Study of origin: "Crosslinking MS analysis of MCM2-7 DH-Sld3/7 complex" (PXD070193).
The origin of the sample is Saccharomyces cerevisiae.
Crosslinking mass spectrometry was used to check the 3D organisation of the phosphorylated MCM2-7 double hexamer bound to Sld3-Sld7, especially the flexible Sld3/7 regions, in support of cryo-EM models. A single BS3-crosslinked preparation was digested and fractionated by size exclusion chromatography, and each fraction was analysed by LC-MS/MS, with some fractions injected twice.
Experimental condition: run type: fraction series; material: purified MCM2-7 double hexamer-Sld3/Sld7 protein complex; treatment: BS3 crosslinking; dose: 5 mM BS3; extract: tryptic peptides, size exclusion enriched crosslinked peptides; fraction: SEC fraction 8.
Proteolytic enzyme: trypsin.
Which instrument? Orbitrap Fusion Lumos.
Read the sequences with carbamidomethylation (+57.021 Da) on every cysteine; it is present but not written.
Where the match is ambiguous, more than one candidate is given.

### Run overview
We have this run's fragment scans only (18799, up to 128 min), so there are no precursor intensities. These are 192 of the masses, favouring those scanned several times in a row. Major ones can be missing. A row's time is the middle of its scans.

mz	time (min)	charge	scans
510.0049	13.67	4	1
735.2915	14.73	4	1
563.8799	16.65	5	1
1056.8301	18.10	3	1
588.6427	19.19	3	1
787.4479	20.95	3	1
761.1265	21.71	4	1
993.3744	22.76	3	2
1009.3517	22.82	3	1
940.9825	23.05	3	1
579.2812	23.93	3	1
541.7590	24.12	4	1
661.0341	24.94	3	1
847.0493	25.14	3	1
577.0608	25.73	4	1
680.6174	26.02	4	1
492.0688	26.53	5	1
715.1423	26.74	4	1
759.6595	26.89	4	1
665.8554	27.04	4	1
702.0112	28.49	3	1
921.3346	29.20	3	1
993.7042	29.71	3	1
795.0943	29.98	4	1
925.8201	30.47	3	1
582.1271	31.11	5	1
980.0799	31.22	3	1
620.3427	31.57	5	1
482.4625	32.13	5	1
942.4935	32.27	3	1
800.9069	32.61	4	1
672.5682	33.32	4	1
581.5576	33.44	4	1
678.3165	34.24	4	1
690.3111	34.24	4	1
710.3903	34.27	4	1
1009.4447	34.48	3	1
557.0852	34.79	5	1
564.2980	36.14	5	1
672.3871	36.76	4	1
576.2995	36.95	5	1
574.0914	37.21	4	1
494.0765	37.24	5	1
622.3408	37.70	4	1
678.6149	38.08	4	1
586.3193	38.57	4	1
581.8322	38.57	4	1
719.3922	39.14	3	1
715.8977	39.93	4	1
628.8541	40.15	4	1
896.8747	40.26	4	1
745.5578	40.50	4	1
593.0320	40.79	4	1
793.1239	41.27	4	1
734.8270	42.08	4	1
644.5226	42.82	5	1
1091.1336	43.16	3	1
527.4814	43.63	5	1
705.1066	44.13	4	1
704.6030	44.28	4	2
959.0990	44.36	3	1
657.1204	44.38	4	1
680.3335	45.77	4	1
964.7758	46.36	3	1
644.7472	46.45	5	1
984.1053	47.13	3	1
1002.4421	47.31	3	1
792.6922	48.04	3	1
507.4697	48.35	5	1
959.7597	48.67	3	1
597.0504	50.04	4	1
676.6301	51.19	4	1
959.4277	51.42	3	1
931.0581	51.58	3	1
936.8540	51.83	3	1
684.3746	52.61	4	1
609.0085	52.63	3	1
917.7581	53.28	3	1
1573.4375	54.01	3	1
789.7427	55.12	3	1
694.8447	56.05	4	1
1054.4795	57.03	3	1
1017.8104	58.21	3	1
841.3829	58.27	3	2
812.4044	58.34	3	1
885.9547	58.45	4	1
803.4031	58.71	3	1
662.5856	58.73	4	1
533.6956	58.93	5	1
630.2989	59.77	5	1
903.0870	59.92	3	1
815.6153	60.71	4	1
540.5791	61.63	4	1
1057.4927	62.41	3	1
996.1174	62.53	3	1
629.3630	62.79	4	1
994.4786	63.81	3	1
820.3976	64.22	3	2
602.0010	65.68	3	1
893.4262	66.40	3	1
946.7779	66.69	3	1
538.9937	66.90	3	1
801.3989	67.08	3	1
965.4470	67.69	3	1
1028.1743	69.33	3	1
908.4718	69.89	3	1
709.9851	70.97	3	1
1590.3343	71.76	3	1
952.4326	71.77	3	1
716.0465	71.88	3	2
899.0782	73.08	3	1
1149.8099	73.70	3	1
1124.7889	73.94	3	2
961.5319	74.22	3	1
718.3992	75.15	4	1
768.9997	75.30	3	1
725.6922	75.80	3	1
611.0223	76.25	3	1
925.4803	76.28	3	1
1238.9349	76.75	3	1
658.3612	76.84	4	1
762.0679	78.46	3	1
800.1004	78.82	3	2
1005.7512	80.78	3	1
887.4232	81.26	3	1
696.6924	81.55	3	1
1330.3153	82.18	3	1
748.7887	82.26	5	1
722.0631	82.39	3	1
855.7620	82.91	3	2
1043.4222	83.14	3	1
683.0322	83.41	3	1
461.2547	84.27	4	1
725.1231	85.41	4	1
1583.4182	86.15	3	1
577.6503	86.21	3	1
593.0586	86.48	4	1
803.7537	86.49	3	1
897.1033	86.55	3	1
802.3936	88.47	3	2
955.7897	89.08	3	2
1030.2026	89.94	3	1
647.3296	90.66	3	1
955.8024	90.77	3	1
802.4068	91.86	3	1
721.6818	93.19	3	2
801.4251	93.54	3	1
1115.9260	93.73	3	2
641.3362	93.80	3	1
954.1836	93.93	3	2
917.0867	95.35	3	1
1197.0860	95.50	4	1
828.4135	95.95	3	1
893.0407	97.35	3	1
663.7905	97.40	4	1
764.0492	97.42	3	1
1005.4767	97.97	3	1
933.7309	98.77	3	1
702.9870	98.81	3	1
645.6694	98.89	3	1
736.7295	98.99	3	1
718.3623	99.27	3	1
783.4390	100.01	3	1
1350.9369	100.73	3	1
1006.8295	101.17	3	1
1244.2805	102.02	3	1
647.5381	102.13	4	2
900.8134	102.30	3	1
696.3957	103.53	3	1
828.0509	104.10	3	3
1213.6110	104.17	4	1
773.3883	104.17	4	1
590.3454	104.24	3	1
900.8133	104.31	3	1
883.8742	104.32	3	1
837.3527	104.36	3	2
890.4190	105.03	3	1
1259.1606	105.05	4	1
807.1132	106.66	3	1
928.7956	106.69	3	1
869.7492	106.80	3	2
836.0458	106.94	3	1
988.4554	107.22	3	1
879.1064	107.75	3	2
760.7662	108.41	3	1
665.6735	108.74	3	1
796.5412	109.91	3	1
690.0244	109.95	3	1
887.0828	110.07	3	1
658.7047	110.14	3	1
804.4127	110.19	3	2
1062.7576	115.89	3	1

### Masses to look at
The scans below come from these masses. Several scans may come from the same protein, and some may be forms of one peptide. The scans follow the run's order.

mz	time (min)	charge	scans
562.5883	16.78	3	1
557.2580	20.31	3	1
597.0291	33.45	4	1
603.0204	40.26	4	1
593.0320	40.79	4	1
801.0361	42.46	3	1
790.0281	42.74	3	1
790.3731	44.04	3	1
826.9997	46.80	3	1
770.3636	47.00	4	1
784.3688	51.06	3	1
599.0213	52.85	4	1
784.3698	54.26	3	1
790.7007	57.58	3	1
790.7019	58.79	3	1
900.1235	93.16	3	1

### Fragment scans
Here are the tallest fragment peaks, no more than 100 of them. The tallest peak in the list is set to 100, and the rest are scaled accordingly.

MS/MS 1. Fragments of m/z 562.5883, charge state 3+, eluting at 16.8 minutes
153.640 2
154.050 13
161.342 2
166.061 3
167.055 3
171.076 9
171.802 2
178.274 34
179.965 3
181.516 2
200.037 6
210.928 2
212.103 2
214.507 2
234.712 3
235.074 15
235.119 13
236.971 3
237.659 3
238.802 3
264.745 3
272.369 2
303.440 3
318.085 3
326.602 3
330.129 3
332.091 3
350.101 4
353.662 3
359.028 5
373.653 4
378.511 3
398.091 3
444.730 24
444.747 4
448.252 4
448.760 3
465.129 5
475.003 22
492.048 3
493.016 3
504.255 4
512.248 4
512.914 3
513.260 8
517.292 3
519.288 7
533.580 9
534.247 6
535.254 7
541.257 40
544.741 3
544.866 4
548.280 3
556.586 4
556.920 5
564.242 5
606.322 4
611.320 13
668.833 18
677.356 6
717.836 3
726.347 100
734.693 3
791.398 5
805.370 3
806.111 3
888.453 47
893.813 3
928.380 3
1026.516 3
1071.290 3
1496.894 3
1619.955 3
What each peak is:
* 448.252 = y4
* 519.288 = y5 +A
* 606.322 = y6 +S
* 677.356 = y7 +A
* 791.398 = y8 +N
* 888.453 = y9 +P
* 444.730 = y9^2
* 513.260 = y10^2 +H
* 611.320 = y12^2 +VP
* 668.833 = y13^2 +D
* 726.347 = y14^2 +D
* 533.580 = y15^3 +M(ox)
* 235.074 = b2 +SM(ox)
* 350.101 = b3 +D
* 465.129 = b4 +D
* 504.255 = y10-18^2
* 717.836 = y14-17^2
* 171.076 = b2-64
* 332.091 = b3-18
* 541.257 = p-64^3
* 556.586 = p-18^3
* 212.103 = int. PN
* 235.119 = int. PH
* 330.129 = int. DDV
* 556.920 = p-18^3 isotope
First choice: SM(ox)DDVPHPNASAVSSR (99%)
Source protein: DNA replication licensing factor MCM3 (MCM3, P24279)

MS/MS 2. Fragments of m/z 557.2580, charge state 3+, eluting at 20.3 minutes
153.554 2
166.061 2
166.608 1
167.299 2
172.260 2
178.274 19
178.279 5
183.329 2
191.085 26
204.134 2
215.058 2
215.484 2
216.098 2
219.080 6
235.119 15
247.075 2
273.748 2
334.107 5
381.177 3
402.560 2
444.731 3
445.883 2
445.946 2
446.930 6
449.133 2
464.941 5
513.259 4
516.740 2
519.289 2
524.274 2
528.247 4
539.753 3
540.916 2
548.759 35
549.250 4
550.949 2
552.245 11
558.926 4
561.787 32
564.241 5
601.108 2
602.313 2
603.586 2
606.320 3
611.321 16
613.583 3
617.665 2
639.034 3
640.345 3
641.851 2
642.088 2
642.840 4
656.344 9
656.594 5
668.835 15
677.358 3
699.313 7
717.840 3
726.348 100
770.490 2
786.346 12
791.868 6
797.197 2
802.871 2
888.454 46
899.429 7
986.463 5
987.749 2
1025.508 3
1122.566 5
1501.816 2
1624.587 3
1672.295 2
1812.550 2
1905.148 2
Relative to scan 1, this peptide measures about 15.99 Da lighter. Shared peaks include that scan's y6, y7, y9, y9^2, y10^2, y12^2, y13^2 and y14^2. Moved by the same mass, divided by the ion's charge: that scan's b2 to 219.080, b3 to 334.107, b4 to 449.133, y15^3 to 528.247.
What each peak is:
* 519.289 = y5
* 606.320 = y6 +S
* 677.358 = y7 +A
* 888.454 = y9 +PN
* 444.731 = y9^2
* 1025.508 = y10 +H
* 513.259 = y10^2
* 1122.566 = y11 +P
* 561.787 = y11^2
* 611.321 = y12^2 +V
* 668.835 = y13^2 +D
* 726.348 = y14^2 +D
* 791.868 = y15^2 +M
* 528.247 = y15^3
* 219.080 = b2 +SM
* 334.107 = b3 +D
* 449.133 = b4 +D
* 602.313 = y12-18^2
* 717.840 = y14-17^2
* 191.085 = a2
* 235.119 = int. PH
* 247.075 = int. MD
First choice: SMDDVPHPNASAVSSR (99%)
Source protein: DNA replication licensing factor MCM3 (MCM3, P24279)

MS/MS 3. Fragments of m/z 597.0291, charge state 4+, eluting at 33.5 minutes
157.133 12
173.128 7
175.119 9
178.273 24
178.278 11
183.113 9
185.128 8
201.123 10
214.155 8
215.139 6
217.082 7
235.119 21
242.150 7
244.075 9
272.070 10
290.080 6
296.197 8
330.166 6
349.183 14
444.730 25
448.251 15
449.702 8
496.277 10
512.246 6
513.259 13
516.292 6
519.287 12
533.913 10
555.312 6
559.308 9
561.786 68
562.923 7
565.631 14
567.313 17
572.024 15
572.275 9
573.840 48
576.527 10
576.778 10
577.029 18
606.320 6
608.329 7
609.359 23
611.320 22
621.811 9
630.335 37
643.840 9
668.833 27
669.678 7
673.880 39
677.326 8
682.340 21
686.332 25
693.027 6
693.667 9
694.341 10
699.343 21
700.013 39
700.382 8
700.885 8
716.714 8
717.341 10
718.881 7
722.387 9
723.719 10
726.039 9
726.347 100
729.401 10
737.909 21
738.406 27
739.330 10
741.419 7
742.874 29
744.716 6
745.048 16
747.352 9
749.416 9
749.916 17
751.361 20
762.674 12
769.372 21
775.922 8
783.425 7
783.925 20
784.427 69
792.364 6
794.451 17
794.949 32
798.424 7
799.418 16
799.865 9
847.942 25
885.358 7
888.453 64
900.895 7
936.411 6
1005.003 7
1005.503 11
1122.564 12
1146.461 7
Against scan 1, the neutral mass is about 699.34 Da heavier. Shared peaks include that scan's y5, y6, y9, y9^2, y10^2, y12^2, y13^2 and y14^2.
What each peak is:
* 175.119 = y1 +R
* 349.183 = y3 +SS
* 448.251 = y4 +V
* 519.287 = y5 +A
* 606.320 = y6 +S
* 888.453 = y9 +PNA
* 444.730 = y9^2
* 513.259 = y10^2 +H
* 1122.564 = y11 +P
* 561.786 = y11^2
* 611.320 = y12^2 +V
* 668.833 = y13^2 +D
* 726.347 = y14^2 +D
* 799.865 = y15^2 +M(ox)
* 900.895 = y17^2 +DS
* 936.411 = y18^2 +A
* 185.128 = b2 +AL
* 717.341 = y14-18^2
* 496.277 = b5-18
* 567.313 = b6-18
* 682.340 = b7-18
* 769.372 = b8-18
* 1146.461 = b11-18
* 157.133 = a2
* 330.166 = int. LTD
First choice: ALTDLADSM(ox)DDVPHPNASAVSSR (99%)
Source protein: DNA replication licensing factor MCM3 (MCM3, P24279)

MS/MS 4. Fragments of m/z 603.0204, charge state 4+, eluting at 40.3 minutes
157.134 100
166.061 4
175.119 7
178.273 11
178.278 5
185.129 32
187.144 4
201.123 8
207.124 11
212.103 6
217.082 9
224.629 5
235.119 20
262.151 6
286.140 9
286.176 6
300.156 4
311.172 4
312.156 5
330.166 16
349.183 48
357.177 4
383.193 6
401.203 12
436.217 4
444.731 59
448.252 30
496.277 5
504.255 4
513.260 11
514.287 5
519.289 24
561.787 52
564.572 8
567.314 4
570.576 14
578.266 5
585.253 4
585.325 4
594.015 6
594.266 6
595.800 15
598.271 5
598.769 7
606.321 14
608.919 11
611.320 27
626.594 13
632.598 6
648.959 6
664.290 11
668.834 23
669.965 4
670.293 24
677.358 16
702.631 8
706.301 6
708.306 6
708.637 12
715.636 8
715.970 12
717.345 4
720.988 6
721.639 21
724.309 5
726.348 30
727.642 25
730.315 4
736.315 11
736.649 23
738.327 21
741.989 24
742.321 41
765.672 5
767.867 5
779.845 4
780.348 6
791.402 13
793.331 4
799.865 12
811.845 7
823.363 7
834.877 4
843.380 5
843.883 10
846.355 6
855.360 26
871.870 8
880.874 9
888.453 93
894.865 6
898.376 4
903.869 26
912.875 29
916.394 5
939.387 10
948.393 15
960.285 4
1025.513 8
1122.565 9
Against scan 3, the neutral mass is about 23.97 Da heavier. Shared peaks include scan 3's y9^2, y10^2, y11, y11^2, y12^2, y13^2, y14^2 and y15^2. Moved by the same mass, divided by the ion's charge: scan 3's y17^2 to 912.875, y18^2 to 948.393.
What each peak is:
* 175.119 = y1 +R
* 262.151 = y2 +S
* 349.183 = y3 +S
* 448.252 = y4 +V
* 224.629 = y4^2
* 519.289 = y5 +A
* 606.321 = y6 +S
* 677.358 = y7 +A
* 791.402 = y8 +N
* 888.453 = y9 +P
* 444.731 = y9^2
* 1025.513 = y10 +H
* 513.260 = y10^2
* 1122.565 = y11 +P
* 561.787 = y11^2
* 611.320 = y12^2 +V
* 668.834 = y13^2 +D
* 726.348 = y14^2 +D
* 799.865 = y15^2 +M(ox)
* 843.380 = y16^2 +S
* 912.875 = y17^2 +D(al)
* 608.919 = y17^3
* 948.393 = y18^2 +A
* 632.598 = y18^3
* 670.293 = y19^3 +L
* 708.637 = y20^3 +D
* 742.321 = y21^3 +T
* 185.129 = b2 +AL
* 286.176 = b3 +T
* 401.203 = b4 +D
* 514.287 = b5 +L
* 585.325 = b6 +A
* 724.309 = b7 +D(al)
* 436.217 = y9-17^2
* 504.255 = y10-18^2
* 717.345 = y14-18^2
* 767.867 = y15-64^2
* 880.874 = y17-64^2
* 903.869 = y17-18^2
* 916.394 = y18-64^2
* 939.387 = y18-18^2
* 383.193 = b4-18
* 496.277 = b5-18
* 567.314 = b6-18
* 706.301 = b7-18
* 793.331 = b8-18
* 157.134 = a2
* 598.769 = p-17^4
* 207.124 = int. PH-28
* 212.103 = int. PN
* 217.082 = int. TD
* 235.119 = int. PH
* 300.156 = int. DLA
* 312.156 = int. DVP
* 330.166 = int. LTD
First choice: ALTDLADSM(ox)DDVPHPNASAVSSR and an aluminium ion in place of three protons (+23.958 Da), position not fixed by the fragments (90%)
Source protein: DNA replication licensing factor MCM3 (MCM3, P24279)

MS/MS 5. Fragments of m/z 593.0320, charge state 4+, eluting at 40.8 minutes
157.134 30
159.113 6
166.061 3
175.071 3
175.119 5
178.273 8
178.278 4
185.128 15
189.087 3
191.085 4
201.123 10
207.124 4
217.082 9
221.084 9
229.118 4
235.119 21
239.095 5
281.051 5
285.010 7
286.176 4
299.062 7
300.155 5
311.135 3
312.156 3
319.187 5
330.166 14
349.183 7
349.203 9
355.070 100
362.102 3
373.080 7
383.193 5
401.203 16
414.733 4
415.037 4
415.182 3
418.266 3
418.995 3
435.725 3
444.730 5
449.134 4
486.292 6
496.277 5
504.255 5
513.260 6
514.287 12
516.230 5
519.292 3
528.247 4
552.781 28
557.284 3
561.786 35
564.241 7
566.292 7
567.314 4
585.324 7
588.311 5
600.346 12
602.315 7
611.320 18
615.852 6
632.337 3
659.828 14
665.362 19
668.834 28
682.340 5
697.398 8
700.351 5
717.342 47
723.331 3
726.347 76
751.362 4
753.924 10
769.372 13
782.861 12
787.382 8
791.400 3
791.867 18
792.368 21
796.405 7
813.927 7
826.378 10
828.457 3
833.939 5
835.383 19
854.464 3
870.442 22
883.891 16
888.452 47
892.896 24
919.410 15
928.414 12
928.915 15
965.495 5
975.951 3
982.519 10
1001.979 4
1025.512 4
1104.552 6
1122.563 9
Compared with scan 3, this peptide measures about 15.99 Da lighter. Shared peaks include scan 3's y9, y9^2, y10^2, y11, y11^2, y12^2, y13^2 and y14^2. Moved by the same mass, divided by the ion's charge: scan 3's y15^2 to 791.867, y17^2 to 892.896, y18^2 to 928.414.
What each peak is:
* 175.119 = y1 +R
* 349.183 = y3 +SS
* 519.292 = y5 +AV
* 791.400 = y8 +NAS
* 888.452 = y9 +P
* 444.730 = y9^2
* 1025.512 = y10 +H
* 513.260 = y10^2
* 1122.563 = y11 +P
* 561.786 = y11^2
* 611.320 = y12^2 +V
* 668.834 = y13^2 +D
* 726.347 = y14^2 +D
* 791.867 = y15^2 +M
* 528.247 = y15^3
* 835.383 = y16^2 +S
* 892.896 = y17^2 +D
* 928.414 = y18^2 +A
* 185.128 = b2 +AL
* 286.176 = b3 +T
* 401.203 = b4 +D
* 514.287 = b5 +L
* 585.324 = b6 +A
* 700.351 = b7 +D
* 787.382 = b8 +S
* 588.311 = y6-18
* 870.442 = y9-18
* 435.725 = y9-18^2
* 504.255 = y10-18^2
* 1104.552 = y11-18
* 552.781 = y11-18^2
* 602.315 = y12-18^2
* 659.828 = y13-18^2
* 717.342 = y14-18^2
* 782.861 = y15-18^2
* 826.378 = y16-18^2
* 883.891 = y17-18^2
* 919.410 = y18-18^2
* 975.951 = y19-18^2
* 383.193 = b4-18
* 496.277 = b5-18
* 567.314 = b6-18
* 682.340 = b7-18
* 769.372 = b8-18
* 157.134 = a2
* 486.292 = a5
* 175.071 = int. SS
* 189.087 = int. TD-28
* 201.123 = int. DL-28
* 207.124 = int. PH-28
* 217.082 = int. TD
* 229.118 = int. DL
* 235.119 = int. PH
* 300.155 = int. DLA
* 312.156 = int. DVP
* 330.166 = int. LTD
* 362.102 = int. MDD
* 415.182 = int. DLAD
* 449.134 = int. DSMD
* 792.368 = y15^2 isotope
* 928.915 = y18^2 isotope
First choice: ALTDLADSMDDVPHPNASAVSSR (99%)
Source protein: DNA replication licensing factor MCM3 (MCM3, P24279)

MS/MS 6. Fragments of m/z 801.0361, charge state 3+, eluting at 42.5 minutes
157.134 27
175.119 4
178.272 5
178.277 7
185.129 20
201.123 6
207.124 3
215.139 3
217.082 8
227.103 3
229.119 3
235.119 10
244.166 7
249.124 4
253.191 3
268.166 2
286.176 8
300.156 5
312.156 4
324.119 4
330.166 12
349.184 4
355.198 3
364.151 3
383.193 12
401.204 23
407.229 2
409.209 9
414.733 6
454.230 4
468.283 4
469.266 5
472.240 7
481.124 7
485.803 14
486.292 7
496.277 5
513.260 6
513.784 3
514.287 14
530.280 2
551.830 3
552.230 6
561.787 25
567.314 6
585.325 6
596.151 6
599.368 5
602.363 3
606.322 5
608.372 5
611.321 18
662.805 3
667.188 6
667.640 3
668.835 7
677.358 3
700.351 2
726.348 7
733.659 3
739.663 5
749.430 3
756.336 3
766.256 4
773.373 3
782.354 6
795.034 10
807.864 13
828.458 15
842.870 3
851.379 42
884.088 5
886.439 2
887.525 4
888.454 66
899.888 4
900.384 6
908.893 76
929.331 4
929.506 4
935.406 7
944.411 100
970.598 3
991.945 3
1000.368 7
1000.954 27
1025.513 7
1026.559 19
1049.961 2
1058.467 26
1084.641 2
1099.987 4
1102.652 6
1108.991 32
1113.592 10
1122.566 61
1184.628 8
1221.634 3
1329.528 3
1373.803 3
Relative to scan 5, this peptide measures about 31.99 Da heavier. Shared peaks include that scan's y9, y10, y10^2, y11, y11^2, y12^2, y13^2 and y14^2. Moved by the same mass, divided by the ion's charge: that scan's y15^2 to 807.864, y16^2 to 851.379, y17^2 to 908.893, y18^2 to 944.411.
What each peak is:
* 175.119 = y1 +R
* 349.184 = y3 +SS
* 606.322 = y6 +SAV
* 677.358 = y7 +A
* 888.454 = y9 +PN
* 1025.513 = y10 +H
* 513.260 = y10^2
* 1122.566 = y11 +P
* 561.787 = y11^2
* 1221.634 = y12 +V
* 611.321 = y12^2
* 668.835 = y13^2 +D
* 726.348 = y14^2 +D
* 807.864 = y15^2 +M(diox)
* 851.379 = y16^2 +S
* 908.893 = y17^2 +D
* 944.411 = y18^2 +A
* 1000.954 = y19^2 +L
* 1058.467 = y20^2 +D
* 1108.991 = y21^2 +T
* 739.663 = y21^3
* 185.129 = b2 +AL
* 286.176 = b3 +T
* 401.204 = b4 +D
* 514.287 = b5 +L
* 585.325 = b6 +A
* 700.351 = b7 +D
* 842.870 = y16-17^2
* 899.888 = y17-18^2
* 900.384 = y17-17^2
* 935.406 = y18-18^2
* 991.945 = y19-18^2
* 1049.961 = y20-17^2
* 1099.987 = y21-18^2
* 268.166 = b3-18
* 383.193 = b4-18
* 496.277 = b5-18
* 567.314 = b6-18
* 157.134 = a2
* 486.292 = a5
* 795.034 = p-18^3
* 201.123 = int. DL-28
* 207.124 = int. PH-28
* 215.139 = int. LT
* 217.082 = int. TD
* 229.119 = int. DL
* 235.119 = int. PH
* 300.156 = int. DLA
* 312.156 = int. DVP
* 330.166 = int. LTD
* 481.124 = int. DSM(diox)D
First choice: ALTDLADSM(diox)DDVPHPNASAVSSR (90%)
Source protein: DNA replication licensing factor MCM3 (MCM3, P24279)

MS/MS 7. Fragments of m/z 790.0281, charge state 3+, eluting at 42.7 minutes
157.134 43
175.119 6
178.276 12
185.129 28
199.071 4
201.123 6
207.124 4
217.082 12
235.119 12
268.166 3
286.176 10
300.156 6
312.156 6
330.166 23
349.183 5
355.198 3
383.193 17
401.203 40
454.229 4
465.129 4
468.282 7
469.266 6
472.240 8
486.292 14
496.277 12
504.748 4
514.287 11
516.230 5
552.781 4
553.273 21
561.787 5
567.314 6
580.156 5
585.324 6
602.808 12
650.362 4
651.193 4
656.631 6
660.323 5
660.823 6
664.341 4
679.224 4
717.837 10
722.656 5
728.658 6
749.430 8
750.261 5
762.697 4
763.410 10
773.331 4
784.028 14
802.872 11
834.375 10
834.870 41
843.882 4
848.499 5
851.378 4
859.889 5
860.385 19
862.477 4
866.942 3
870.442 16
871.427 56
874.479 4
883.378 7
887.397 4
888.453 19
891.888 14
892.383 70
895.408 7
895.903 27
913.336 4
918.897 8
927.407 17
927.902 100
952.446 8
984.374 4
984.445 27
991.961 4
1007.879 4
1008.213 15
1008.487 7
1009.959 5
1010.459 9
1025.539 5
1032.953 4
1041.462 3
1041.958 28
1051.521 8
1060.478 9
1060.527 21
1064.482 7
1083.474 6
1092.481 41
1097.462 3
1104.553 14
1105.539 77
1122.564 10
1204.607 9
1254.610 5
What each peak is: none
First choice: none found

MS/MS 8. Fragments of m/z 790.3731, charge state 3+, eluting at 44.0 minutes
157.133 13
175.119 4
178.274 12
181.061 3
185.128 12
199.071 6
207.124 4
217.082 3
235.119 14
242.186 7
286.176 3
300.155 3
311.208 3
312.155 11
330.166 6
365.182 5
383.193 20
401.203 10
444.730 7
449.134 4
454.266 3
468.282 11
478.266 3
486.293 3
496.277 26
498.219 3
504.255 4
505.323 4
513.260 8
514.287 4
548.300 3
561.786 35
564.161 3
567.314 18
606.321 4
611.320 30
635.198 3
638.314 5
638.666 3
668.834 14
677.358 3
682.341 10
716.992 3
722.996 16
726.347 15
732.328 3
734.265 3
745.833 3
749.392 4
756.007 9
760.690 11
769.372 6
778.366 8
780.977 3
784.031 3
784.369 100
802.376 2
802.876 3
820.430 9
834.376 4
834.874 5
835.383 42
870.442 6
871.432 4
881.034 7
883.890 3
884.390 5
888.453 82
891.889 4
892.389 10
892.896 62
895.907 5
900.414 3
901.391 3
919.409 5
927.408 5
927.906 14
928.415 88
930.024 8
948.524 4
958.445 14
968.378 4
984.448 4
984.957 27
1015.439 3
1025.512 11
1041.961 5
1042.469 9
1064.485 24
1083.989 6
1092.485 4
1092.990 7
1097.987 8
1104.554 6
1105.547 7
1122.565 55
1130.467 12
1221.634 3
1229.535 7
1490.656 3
The same neutral mass as scan 5, at another charge, but 3 min later. The peaks in common include scan 5's y11, y11^2, y12^2, y13^2, y14^2, y16^2, y17^2 and y18^2.
What each peak is:
* 175.119 = y1 +R
* 606.321 = y6
* 677.358 = y7 +A
* 888.453 = y9 +PN
* 444.730 = y9^2
* 1025.512 = y10 +H
* 513.260 = y10^2
* 1122.565 = y11 +P
* 561.786 = y11^2
* 1221.634 = y12 +V
* 611.320 = y12^2
* 668.834 = y13^2 +D
* 726.347 = y14^2 +D
* 835.383 = y16^2 +SM
* 892.896 = y17^2 +D
* 928.415 = y18^2 +A
* 984.957 = y19^2 +L
* 1042.469 = y20^2 +D
* 1092.990 = y21^2 +T
* 185.128 = b2 +AL
* 286.176 = b3 +T
* 401.203 = b4 +D
* 514.287 = b5 +L
* 870.442 = y9-18
* 871.432 = y9-17
* 504.255 = y10-18^2
* 1104.554 = y11-18
* 1105.547 = y11-17
* 883.890 = y17-18^2
* 884.390 = y17-17^2
* 919.409 = y18-18^2
* 1083.989 = y21-18^2
* 383.193 = b4-18
* 496.277 = b5-18
* 567.314 = b6-18
* 682.341 = b7-18
* 769.372 = b8-18
* 900.414 = b9-18
* 1015.439 = b10-18
* 1130.467 = b11-18
* 1229.535 = b12-18
* 732.328 = b14-18^2
* 157.133 = a2
* 486.293 = a5
* 784.369 = p-18^3
* 199.071 = int. TD-18
* 207.124 = int. PH-28
* 217.082 = int. TD
* 235.119 = int. PH
* 300.155 = int. DLA
* 312.155 = int. DVP
* 330.166 = int. LTD
* 449.134 = int. DSMD
First choice: ALTDLADSMDDVPHPNASAVSSR (99%)
Source protein: DNA replication licensing factor MCM3 (MCM3, P24279)

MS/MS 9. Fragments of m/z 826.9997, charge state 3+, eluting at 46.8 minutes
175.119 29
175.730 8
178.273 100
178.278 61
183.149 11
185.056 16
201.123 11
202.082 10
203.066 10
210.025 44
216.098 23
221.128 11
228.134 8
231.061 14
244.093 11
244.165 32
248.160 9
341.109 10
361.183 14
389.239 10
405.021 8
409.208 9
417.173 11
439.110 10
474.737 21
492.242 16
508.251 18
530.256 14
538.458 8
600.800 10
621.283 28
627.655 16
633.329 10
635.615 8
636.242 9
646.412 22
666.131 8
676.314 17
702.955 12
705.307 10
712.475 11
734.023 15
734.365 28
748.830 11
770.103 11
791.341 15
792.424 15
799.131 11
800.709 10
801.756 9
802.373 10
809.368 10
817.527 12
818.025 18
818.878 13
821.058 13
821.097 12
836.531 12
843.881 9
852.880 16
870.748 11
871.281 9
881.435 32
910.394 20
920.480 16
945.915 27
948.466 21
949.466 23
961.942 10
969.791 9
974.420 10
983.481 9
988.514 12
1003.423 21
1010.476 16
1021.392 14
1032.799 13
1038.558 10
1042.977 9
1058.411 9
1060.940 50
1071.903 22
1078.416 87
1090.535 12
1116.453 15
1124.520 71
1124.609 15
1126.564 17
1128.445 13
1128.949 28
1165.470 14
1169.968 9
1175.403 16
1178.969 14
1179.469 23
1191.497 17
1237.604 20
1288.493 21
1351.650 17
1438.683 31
What each peak is:
* 389.239 = y3 +LEK
* 676.314 = y6 +GDD
* 791.341 = y7 +D
* 1021.392 = y9 +DD
* 1078.416 = y10 +G
* 1191.497 = y11 +L
* 852.880 = y15^2
* 910.394 = y16^2 +D
* 945.915 = y17^2 +A
* 1003.423 = y18^2 +D
* 1060.940 = y19^2 +D
* 231.061 = b2 +DD
* 1175.403 = b10
* 1288.493 = b11 +L
* 843.881 = y15-18^2
* 1116.453 = y20-17^2
* 341.109 = b3-18
* 636.242 = b11-17^2
* 203.066 = a2
First choice: DDQDDADERDLLGDDDGDDLEK (99%)
Source protein: DNA replication licensing factor MCM3 (MCM3, P24279)

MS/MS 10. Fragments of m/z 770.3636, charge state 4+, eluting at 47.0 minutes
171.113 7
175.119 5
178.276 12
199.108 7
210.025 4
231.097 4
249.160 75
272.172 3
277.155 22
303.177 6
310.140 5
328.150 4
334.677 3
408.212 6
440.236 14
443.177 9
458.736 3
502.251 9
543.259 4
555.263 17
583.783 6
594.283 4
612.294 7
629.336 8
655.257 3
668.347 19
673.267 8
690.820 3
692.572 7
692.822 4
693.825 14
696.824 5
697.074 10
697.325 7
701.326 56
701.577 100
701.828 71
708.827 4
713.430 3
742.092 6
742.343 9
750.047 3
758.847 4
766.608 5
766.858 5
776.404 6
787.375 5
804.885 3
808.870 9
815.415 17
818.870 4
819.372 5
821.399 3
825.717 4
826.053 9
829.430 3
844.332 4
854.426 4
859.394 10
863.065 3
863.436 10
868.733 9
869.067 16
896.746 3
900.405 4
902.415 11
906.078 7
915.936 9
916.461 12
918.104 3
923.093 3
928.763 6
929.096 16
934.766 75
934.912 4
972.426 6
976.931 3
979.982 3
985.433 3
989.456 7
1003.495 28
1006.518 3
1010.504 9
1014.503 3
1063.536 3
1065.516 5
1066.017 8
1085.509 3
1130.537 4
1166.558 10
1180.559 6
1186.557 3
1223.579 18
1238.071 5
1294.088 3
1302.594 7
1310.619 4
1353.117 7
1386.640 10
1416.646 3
What each peak is:
* 175.119 = y1 +R
* 303.177 = y2 +Q
* 440.236 = y3 +H
* 555.263 = y4 +D
* 668.347 = y5 +I
* 334.677 = y5^2
* 815.415 = y6 +F
* 408.212 = y6^2
* 916.461 = y7 +T
* 458.736 = y7^2
* 1003.495 = y8 +S
* 502.251 = y8^2
* 1166.558 = y9 +Y
* 583.783 = y9^2
* 1223.579 = y10 +G
* 612.294 = y10^2
* 1386.640 = y11 +Y
* 693.825 = y11^2
* 808.870 = y13^2 +TE
* 859.394 = y14^2 +T
* 915.936 = y15^2 +L
* 979.982 = y16^2 +K
* 1065.516 = y18^2 +GN
* 1180.559 = y20^2 +TE
* 787.375 = y20^3
* 1238.071 = y21^2 +D
* 825.717 = y21^3
* 1302.594 = y22^2 +E
* 868.733 = y22^3
* 1353.117 = y23^2 +T
* 902.415 = y23^3
* 934.766 = y24^3 +P
* 701.326 = y24^4
* 742.092 = y25^4 +Y
* 277.155 = b2 +IY
* 1294.088 = y22-17^2
* 249.160 = a2
* 171.113 = int. PT-28
* 199.108 = int. PT
* 231.097 = int. TE
* 310.140 = int. PTE-18
* 328.150 = int. PTE
* 443.177 = int. PTED
* 673.267 = int. PTEDTE
* 701.577 = y24^4 isotope
* 701.828 = y24^4 2nd isotope
* 742.343 = y25^4 isotope
* 826.053 = y21^3 isotope
* 869.067 = y22^3 isotope
* 1066.017 = y18^2 isotope
First choice: IYPTEDTEGNKLTTEYGYSTFIDHQR (99%)
Source protein: DNA replication licensing factor MCM3 (MCM3, P24279)

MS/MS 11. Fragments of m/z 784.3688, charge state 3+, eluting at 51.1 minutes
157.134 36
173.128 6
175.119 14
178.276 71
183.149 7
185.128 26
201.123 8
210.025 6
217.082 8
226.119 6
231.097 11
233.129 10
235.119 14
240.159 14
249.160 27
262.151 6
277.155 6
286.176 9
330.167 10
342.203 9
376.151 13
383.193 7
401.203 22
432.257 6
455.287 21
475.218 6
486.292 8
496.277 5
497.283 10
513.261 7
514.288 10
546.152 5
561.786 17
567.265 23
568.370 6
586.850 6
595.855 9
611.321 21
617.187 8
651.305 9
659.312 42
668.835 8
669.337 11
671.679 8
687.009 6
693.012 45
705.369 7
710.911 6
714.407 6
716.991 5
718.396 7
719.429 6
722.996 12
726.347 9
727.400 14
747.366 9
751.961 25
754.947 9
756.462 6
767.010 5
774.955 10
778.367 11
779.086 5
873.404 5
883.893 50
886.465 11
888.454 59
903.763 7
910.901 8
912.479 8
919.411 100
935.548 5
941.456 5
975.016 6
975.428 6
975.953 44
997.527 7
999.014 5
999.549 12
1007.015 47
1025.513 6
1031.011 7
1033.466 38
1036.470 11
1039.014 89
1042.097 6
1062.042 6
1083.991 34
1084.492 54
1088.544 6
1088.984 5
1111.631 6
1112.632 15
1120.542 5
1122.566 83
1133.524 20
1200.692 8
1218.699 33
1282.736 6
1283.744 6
What each peak is:
* 175.119 = y1 +R
* 262.151 = y2 +S
* 888.454 = y9
* 1025.513 = y10 +H
* 513.261 = y10^2
* 1122.566 = y11 +P
* 561.786 = y11^2
* 611.321 = y12^2 +V
* 668.835 = y13^2 +D
* 726.347 = y14^2 +D
* 883.893 = y17^2 +D(-h2o)SM
* 919.411 = y18^2 +A
* 975.953 = y19^2 +L
* 1033.466 = y20^2 +D
* 1083.991 = y21^2 +T
* 722.996 = y21^3
* 185.128 = b2 +AL
* 286.176 = b3 +T
* 401.203 = b4 +D
* 514.288 = b5 +L
* 910.901 = y18-17^2
* 383.193 = b4-18
* 496.277 = b5-18
* 1036.470 = b21-18^2
* 157.134 = a2
* 486.292 = a5
* 778.367 = p-18^3
* 217.082 = int. TD
* 235.119 = int. PH
* 330.167 = int. LTD
* 669.337 = y13^2 isotope
* 1084.492 = y21^2 isotope
First choice: ALTDLAD(-h2o)SMDDVPHPNASAVSSR (50%); else ALTDLADS(-h2o)MDDVPHPNASAVSSR (35%)
Same sequence; the site is what is uncertain.
Source protein: DNA replication licensing factor MCM3 (MCM3, P24279)

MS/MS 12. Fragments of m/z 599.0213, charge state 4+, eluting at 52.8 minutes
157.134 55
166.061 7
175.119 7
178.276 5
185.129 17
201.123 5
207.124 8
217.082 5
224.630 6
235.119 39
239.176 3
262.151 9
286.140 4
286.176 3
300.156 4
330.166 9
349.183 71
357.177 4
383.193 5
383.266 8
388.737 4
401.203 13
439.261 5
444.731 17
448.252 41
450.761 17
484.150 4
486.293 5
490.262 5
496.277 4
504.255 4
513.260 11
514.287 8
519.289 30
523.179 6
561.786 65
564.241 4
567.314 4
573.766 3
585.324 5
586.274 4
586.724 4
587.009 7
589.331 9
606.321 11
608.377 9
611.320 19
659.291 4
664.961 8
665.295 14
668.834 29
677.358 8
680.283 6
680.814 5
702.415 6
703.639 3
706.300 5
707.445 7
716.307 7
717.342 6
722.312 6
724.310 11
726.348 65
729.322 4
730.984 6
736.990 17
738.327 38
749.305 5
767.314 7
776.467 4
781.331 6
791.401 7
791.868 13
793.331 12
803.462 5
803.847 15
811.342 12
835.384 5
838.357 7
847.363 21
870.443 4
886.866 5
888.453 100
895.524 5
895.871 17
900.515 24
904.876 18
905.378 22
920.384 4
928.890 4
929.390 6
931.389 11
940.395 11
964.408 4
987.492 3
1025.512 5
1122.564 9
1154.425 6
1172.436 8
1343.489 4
Relative to scan 4, the neutral mass is about 16.00 Da lighter. The peaks in common include that scan's y9^2, y10, y10^2, y11, y11^2, y12^2, y13^2 and y14^2. Moved by the same mass, divided by the ion's charge: that scan's y15^2 to 791.868, y16^2 to 835.384, y17^2 to 904.876, y18^2 to 940.395, y19^3 to 664.961.
What each peak is:
* 175.119 = y1 +R
* 262.151 = y2 +S
* 349.183 = y3 +S
* 448.252 = y4 +V
* 224.630 = y4^2
* 519.289 = y5 +A
* 606.321 = y6 +S
* 677.358 = y7 +A
* 791.401 = y8 +N
* 888.453 = y9 +P
* 444.731 = y9^2
* 1025.512 = y10 +H
* 513.260 = y10^2
* 1122.564 = y11 +P
* 561.786 = y11^2
* 611.320 = y12^2 +V
* 668.834 = y13^2 +D
* 726.348 = y14^2 +D
* 791.868 = y15^2 +M
* 835.384 = y16^2 +S
* 904.876 = y17^2 +D(al)
* 940.395 = y18^2 +A
* 664.961 = y19^3 +L
* 736.990 = y21^3 +TD
* 185.129 = b2 +AL
* 286.176 = b3 +T
* 401.203 = b4 +D
* 514.287 = b5 +L
* 585.324 = b6 +A
* 724.310 = b7 +D(al)
* 811.342 = b8 +S
* 1172.436 = b11 +MDD
* 870.443 = y9-18
* 504.255 = y10-18^2
* 717.342 = y14-18^2
* 895.871 = y17-18^2
* 931.389 = y18-18^2
* 383.193 = b4-18
* 496.277 = b5-18
* 567.314 = b6-18
* 706.300 = b7-18
* 793.331 = b8-18
* 1154.425 = b11-18
* 928.890 = b18-18^2
* 929.390 = b18-17^2
* 964.408 = b19-18^2
* 157.134 = a2
* 486.293 = a5
* 207.124 = int. PH-28
* 217.082 = int. TD
* 235.119 = int. PH
* 300.156 = int. DLA
* 330.166 = int. LTD
* 665.295 = y19^3 isotope
* 905.378 = y17^2 isotope
First choice: ALTDLADSMDDVPHPNASAVSSR and an aluminium ion in place of three protons (+23.958 Da), position not fixed by the fragments (90%)
Source protein: DNA replication licensing factor MCM3 (MCM3, P24279)

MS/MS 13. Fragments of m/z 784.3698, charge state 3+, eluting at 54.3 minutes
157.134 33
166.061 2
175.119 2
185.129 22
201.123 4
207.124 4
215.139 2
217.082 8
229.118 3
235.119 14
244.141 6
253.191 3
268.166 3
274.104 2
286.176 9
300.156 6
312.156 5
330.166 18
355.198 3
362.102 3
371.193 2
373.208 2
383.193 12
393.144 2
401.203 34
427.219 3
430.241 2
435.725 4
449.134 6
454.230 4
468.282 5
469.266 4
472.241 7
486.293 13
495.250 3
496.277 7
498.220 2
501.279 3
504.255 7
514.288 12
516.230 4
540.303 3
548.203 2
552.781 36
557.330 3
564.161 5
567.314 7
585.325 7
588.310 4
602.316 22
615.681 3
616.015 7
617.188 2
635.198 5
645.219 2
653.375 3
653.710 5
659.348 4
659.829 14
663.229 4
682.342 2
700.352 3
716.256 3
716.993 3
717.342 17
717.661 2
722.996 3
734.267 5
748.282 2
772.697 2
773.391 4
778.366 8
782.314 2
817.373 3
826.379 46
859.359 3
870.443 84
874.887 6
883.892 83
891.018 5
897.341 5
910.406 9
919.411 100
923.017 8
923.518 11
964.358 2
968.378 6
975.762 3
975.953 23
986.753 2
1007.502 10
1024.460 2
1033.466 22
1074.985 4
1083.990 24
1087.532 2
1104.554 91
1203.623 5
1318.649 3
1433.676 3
Relative to scan 8, the neutral mass is about 18.01 Da lighter. Shared peaks include that scan's b2, b3, b4, b5 and y1. Shifted by that mass, divided by the ion's charge: that scan's y6 to 588.310, y7 to 659.348, y9 to 870.443, y9^2 to 435.725, y10 to 1007.502.
What each peak is:
* 175.119 = y1 +R
* 244.141 = y2 +S(-h2o)
* 430.241 = y4 +VS
* 501.279 = y5 +A
* 588.310 = y6 +S
* 659.348 = y7 +A
* 773.391 = y8 +N
* 870.443 = y9 +P
* 435.725 = y9^2
* 1007.502 = y10 +H
* 504.255 = y10^2
* 1104.554 = y11 +P
* 552.781 = y11^2
* 1203.623 = y12 +V
* 602.316 = y12^2
* 1318.649 = y13 +D
* 659.829 = y13^2
* 1433.676 = y14 +D
* 717.342 = y14^2
* 826.379 = y16^2 +SM
* 883.892 = y17^2 +D
* 919.411 = y18^2 +A
* 975.953 = y19^2 +L
* 1083.990 = y21^2 +TD
* 722.996 = y21^3
* 185.129 = b2 +AL
* 286.176 = b3 +T
* 401.203 = b4 +D
* 514.288 = b5 +L
* 585.325 = b6 +A
* 700.352 = b7 +D
* 495.250 = y10-18^2
* 1087.532 = y11-17
* 817.373 = y16-18^2
* 874.887 = y17-18^2
* 910.406 = y18-18^2
* 1024.460 = y20-18^2
* 1074.985 = y21-18^2
* 268.166 = b3-18
* 383.193 = b4-18
* 496.277 = b5-18
* 567.314 = b6-18
* 682.342 = b7-18
* 157.134 = a2
* 373.208 = a4
* 486.293 = a5
* 557.330 = a6
* 778.366 = p-18^3
* 201.123 = int. DL-28
* 207.124 = int. PH-28
* 215.139 = int. LT
* 217.082 = int. TD
* 229.118 = int. DL
* 235.119 = int. PH
* 274.104 = int. ADS
* 300.156 = int. DLA
* 312.156 = int. DVP
* 330.166 = int. LTD
* 362.102 = int. MDD
* 449.134 = int. DSMD
First choice: ALTDLADSMDDVPHPNASAVSS(-h2o)R (80%); else ALTDLADSMDDVPHPNASAVS(-h2o)SR (10%)
Same sequence; the site is what is uncertain.
Source protein: DNA replication licensing factor MCM3 (MCM3, P24279)

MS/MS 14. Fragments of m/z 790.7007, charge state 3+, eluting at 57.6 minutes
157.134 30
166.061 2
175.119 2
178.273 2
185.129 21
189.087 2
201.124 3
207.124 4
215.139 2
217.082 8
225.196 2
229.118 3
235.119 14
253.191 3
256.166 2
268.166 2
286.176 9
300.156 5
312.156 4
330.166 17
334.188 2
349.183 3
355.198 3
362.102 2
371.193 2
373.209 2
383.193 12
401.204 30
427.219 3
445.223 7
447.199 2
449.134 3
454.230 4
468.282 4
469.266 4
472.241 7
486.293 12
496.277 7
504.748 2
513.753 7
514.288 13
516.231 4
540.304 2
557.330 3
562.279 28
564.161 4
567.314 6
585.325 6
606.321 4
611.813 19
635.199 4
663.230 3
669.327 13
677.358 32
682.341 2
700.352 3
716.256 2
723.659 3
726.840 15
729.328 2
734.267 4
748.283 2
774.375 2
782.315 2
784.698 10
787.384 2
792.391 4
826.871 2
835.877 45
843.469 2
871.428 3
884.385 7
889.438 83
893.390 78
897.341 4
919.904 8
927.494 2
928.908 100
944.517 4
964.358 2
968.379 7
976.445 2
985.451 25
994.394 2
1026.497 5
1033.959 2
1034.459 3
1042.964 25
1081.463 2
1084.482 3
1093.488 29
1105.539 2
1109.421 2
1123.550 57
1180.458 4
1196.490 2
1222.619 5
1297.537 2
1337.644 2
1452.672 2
Compared with scan 5, the neutral mass is about 0.98 Da heavier. Shared peaks include that scan's b3, b4, b5, b6, b7, b8, y1 and y3. Moved by the same mass, divided by the ion's charge: that scan's y8 to 792.391, y9 to 889.438, y9^2 to 445.223, y10 to 1026.497, y10^2 to 513.753.
What each peak is:
* 175.119 = y1 +R
* 349.183 = y3 +SS
* 606.321 = y6 +SAV
* 677.358 = y7 +A
* 792.391 = y8 +N(deam)
* 889.438 = y9 +P
* 445.223 = y9^2
* 1026.497 = y10 +H
* 513.753 = y10^2
* 1123.550 = y11 +P
* 562.279 = y11^2
* 1222.619 = y12 +V
* 611.813 = y12^2
* 1337.644 = y13 +D
* 669.327 = y13^2
* 1452.672 = y14 +D
* 726.840 = y14^2
* 835.877 = y16^2 +SM
* 893.390 = y17^2 +D
* 928.908 = y18^2 +A
* 985.451 = y19^2 +L
* 1042.964 = y20^2 +D
* 1093.488 = y21^2 +T
* 729.328 = y21^3
* 185.129 = b2 +AL
* 286.176 = b3 +T
* 401.204 = b4 +D
* 514.288 = b5 +L
* 585.325 = b6 +A
* 700.352 = b7 +D
* 787.384 = b8 +S
* 774.375 = y8-18
* 871.428 = y9-18
* 504.748 = y10-18^2
* 1105.539 = y11-18
* 826.871 = y16-18^2
* 884.385 = y17-18^2
* 919.904 = y18-18^2
* 976.445 = y19-18^2
* 1033.959 = y20-18^2
* 1034.459 = y20-17^2
* 1084.482 = y21-18^2
* 268.166 = b3-18
* 383.193 = b4-18
* 496.277 = b5-18
* 567.314 = b6-18
* 682.341 = b7-18
* 157.134 = a2
* 373.209 = a4
* 486.293 = a5
* 557.330 = a6
* 784.698 = p-18^3
* 189.087 = int. TD-28
* 201.124 = int. DL-28
* 207.124 = int. PH-28
* 215.139 = int. LT
* 217.082 = int. TD
* 229.118 = int. DL
* 235.119 = int. PH
* 300.156 = int. DLA
* 312.156 = int. DVP
* 330.166 = int. LTD
* 334.188 = int. VPH
* 362.102 = int. MDD
* 447.199 = int. PHPN(deam)
* 449.134 = int. DSMD
First choice: ALTDLADSMDDVPHPN(deam)ASAVSSR (99%)
Source protein: DNA replication licensing factor MCM3 (MCM3, P24279)

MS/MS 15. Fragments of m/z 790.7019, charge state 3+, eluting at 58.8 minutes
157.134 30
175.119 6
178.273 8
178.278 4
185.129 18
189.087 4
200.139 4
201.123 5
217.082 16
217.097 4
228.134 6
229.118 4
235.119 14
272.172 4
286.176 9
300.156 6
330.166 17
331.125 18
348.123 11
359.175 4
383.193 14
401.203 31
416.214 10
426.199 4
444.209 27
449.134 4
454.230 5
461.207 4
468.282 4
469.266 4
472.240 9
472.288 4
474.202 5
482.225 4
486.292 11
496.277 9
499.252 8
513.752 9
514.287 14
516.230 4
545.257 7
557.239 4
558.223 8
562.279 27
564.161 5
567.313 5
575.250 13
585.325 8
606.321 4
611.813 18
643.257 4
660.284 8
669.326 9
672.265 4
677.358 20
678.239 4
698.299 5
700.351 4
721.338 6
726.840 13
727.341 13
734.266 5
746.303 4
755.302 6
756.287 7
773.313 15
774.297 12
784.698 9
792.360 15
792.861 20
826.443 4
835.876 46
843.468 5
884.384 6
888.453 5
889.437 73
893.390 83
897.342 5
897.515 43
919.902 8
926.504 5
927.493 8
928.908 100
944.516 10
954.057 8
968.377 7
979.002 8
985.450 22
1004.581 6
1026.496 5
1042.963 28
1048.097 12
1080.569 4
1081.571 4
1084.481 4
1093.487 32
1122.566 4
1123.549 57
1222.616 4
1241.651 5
The same precursor as scan 14. Recurring here: that scan's y13^2, y14^2, y16^2, y17^2, y18^2, y19^2, y20^2 and y21^2.
What each peak is:
* 175.119 = y1 +R
* 606.321 = y6
* 677.358 = y7 +A
* 889.437 = y9 +PN(deam)
* 1026.496 = y10 +H
* 513.752 = y10^2
* 1123.549 = y11 +P
* 562.279 = y11^2
* 1222.616 = y12 +V
* 611.813 = y12^2
* 669.326 = y13^2 +D
* 726.840 = y14^2 +D
* 792.360 = y15^2 +M
* 835.876 = y16^2 +S
* 893.390 = y17^2 +D
* 928.908 = y18^2 +A
* 985.450 = y19^2 +L
* 1042.963 = y20^2 +D
* 1093.487 = y21^2 +T
* 185.129 = b2 +AL
* 286.176 = b3 +T
* 401.203 = b4 +D
* 514.287 = b5 +L
* 585.325 = b6 +A
* 700.351 = b7 +D
* 884.384 = y17-18^2
* 919.902 = y18-18^2
* 1084.481 = y21-18^2
* 383.193 = b4-18
* 496.277 = b5-18
* 567.313 = b6-18
* 157.134 = a2
* 486.292 = a5
* 784.698 = p-18^3
* 189.087 = int. TD-28
* 201.123 = int. DL-28
* 217.082 = int. TD
* 229.118 = int. DL
* 235.119 = int. PH
* 300.156 = int. DLA
* 330.166 = int. LTD
* 449.134 = int. DSMD
* 727.341 = y14^2 isotope
* 792.861 = y15^2 isotope
First choice: ALTDLADSMDDVPHPN(deam)ASAVSSR (98%)
Source protein: DNA replication licensing factor MCM3 (MCM3, P24279)

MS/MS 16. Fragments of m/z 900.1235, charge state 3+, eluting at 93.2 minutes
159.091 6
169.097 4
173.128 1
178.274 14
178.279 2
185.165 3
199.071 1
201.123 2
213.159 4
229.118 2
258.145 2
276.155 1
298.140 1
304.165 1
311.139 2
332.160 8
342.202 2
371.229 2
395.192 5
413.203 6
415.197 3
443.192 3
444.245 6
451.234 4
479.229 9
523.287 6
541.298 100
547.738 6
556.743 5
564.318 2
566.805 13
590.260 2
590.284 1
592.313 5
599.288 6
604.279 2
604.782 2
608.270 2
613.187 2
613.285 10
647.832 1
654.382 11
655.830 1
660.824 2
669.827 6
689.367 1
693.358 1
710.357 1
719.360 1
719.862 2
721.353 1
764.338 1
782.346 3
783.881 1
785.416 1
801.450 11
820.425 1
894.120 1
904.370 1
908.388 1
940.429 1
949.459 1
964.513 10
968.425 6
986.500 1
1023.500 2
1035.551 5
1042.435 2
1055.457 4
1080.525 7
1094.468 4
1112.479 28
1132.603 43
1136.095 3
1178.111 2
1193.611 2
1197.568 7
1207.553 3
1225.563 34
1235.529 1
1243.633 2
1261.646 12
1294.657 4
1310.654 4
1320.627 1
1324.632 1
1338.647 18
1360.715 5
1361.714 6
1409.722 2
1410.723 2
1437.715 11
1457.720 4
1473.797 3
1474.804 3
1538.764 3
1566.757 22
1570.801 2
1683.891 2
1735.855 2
What each peak is:
* 276.155 = y2 +EK
* 444.245 = y4 +PA
* 541.298 = y5 +P
* 654.382 = y6 +I
* 801.450 = y7 +F
* 964.513 = y8 +Y
* 1035.551 = y9 +A
* 1132.603 = y10 +P
* 566.805 = y10^2
* 1261.646 = y11 +E
* 1360.715 = y12 +V
* 1473.797 = y13 +L
* 782.346 = b6
* 968.425 = b7 +W
* 1055.457 = b8 +S
* 1112.479 = b9 +G
* 556.743 = b9^2
* 1225.563 = b10 +I
* 613.285 = b10^2
* 1338.647 = b11 +L
* 669.827 = b11^2
* 1437.715 = b12 +V
* 719.360 = b12^2
* 1566.757 = b13 +E
* 783.881 = b13^2
* 949.459 = b16^2 +PAY
* 258.145 = y2-18
* 523.287 = y5-18
* 1243.633 = y11-18
* 764.338 = b6-18
* 1094.468 = b9-18
* 547.738 = b9-18^2
* 1207.553 = b10-18
* 604.279 = b10-18^2
* 1320.627 = b11-18
* 660.824 = b11-18^2
* 710.357 = b12-18^2
* 940.429 = a7
* 1197.568 = a10
* 1310.654 = a11
* 1409.722 = a12
* 1538.764 = a13
* 894.120 = p-18^3
* 169.097 = int. PA
* 185.165 = int. LV-28
* 201.123 = int. VE-28
* 213.159 = int. LV
* 229.118 = int. VE
* 298.140 = int. EPA
* 311.139 = int. YF
* 332.160 = int. PAY
* 342.202 = int. LVE
* 371.229 = int. SGIL
* 395.192 = int. PPAE
* 479.229 = int. PAYF
* 592.313 = int. PAYFI
* 689.367 = int. PAYFIP
* 159.091 = immonium W
* 604.782 = b10-18^2 isotope
* 719.862 = b12^2 isotope
* 1361.714 = y12 isotope
* 1410.723 = a12 isotope
* 1474.804 = y13 isotope
First choice: EFDRSFWSGILVEPAYFIPPAEK (99%)
Source protein: DNA replication licensing factor MCM3 (MCM3, P24279)

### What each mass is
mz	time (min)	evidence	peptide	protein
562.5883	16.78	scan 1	SM(ox)DDVPHPNASAVSSR	MCM3
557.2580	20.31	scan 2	SMDDVPHPNASAVSSR	MCM3
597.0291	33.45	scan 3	ALTDLADSM(ox)DDVPHPNASAVSSR	MCM3
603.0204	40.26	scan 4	ALTDLADSM(ox)DDVPHPNASAVSSR and an aluminium ion in place of three protons (+23.958 Da), position not fixed by the fragments	MCM3
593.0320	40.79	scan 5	ALTDLADSMDDVPHPNASAVSSR	MCM3
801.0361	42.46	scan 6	ALTDLADSM(diox)DDVPHPNASAVSSR	MCM3
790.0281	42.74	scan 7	unknown	-
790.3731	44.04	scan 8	ALTDLADSMDDVPHPNASAVSSR	MCM3
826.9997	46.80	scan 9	DDQDDADERDLLGDDDGDDLEK	MCM3
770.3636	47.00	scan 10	IYPTEDTEGNKLTTEYGYSTFIDHQR	MCM3
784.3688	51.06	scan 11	ALTDLAD(-h2o)SMDDVPHPNASAVSSR (site uncertain)	MCM3
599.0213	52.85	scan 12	ALTDLADSMDDVPHPNASAVSSR with an aluminium ion in place of three protons (+23.958 Da) (unlocalised)	MCM3
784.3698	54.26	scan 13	ALTDLADSMDDVPHPNASAVSS(-h2o)R (site uncertain)	MCM3
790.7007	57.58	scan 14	ALTDLADSMDDVPHPN(deam)ASAVSSR	MCM3
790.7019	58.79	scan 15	ALTDLADSMDDVPHPN(deam)ASAVSSR	MCM3
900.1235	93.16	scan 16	EFDRSFWSGILVEPAYFIPPAEK	MCM3

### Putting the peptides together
- Scans 1, 2, 3, 4, 5, 6, 8, 9, 10, 11, 12, 13, 14, 15 and 16: 5 peptides of DNA replication licensing factor MCM3 (MCM3, P24279). These scans cover residues 58-79, 105-150 and 230-255 of its 971 residues.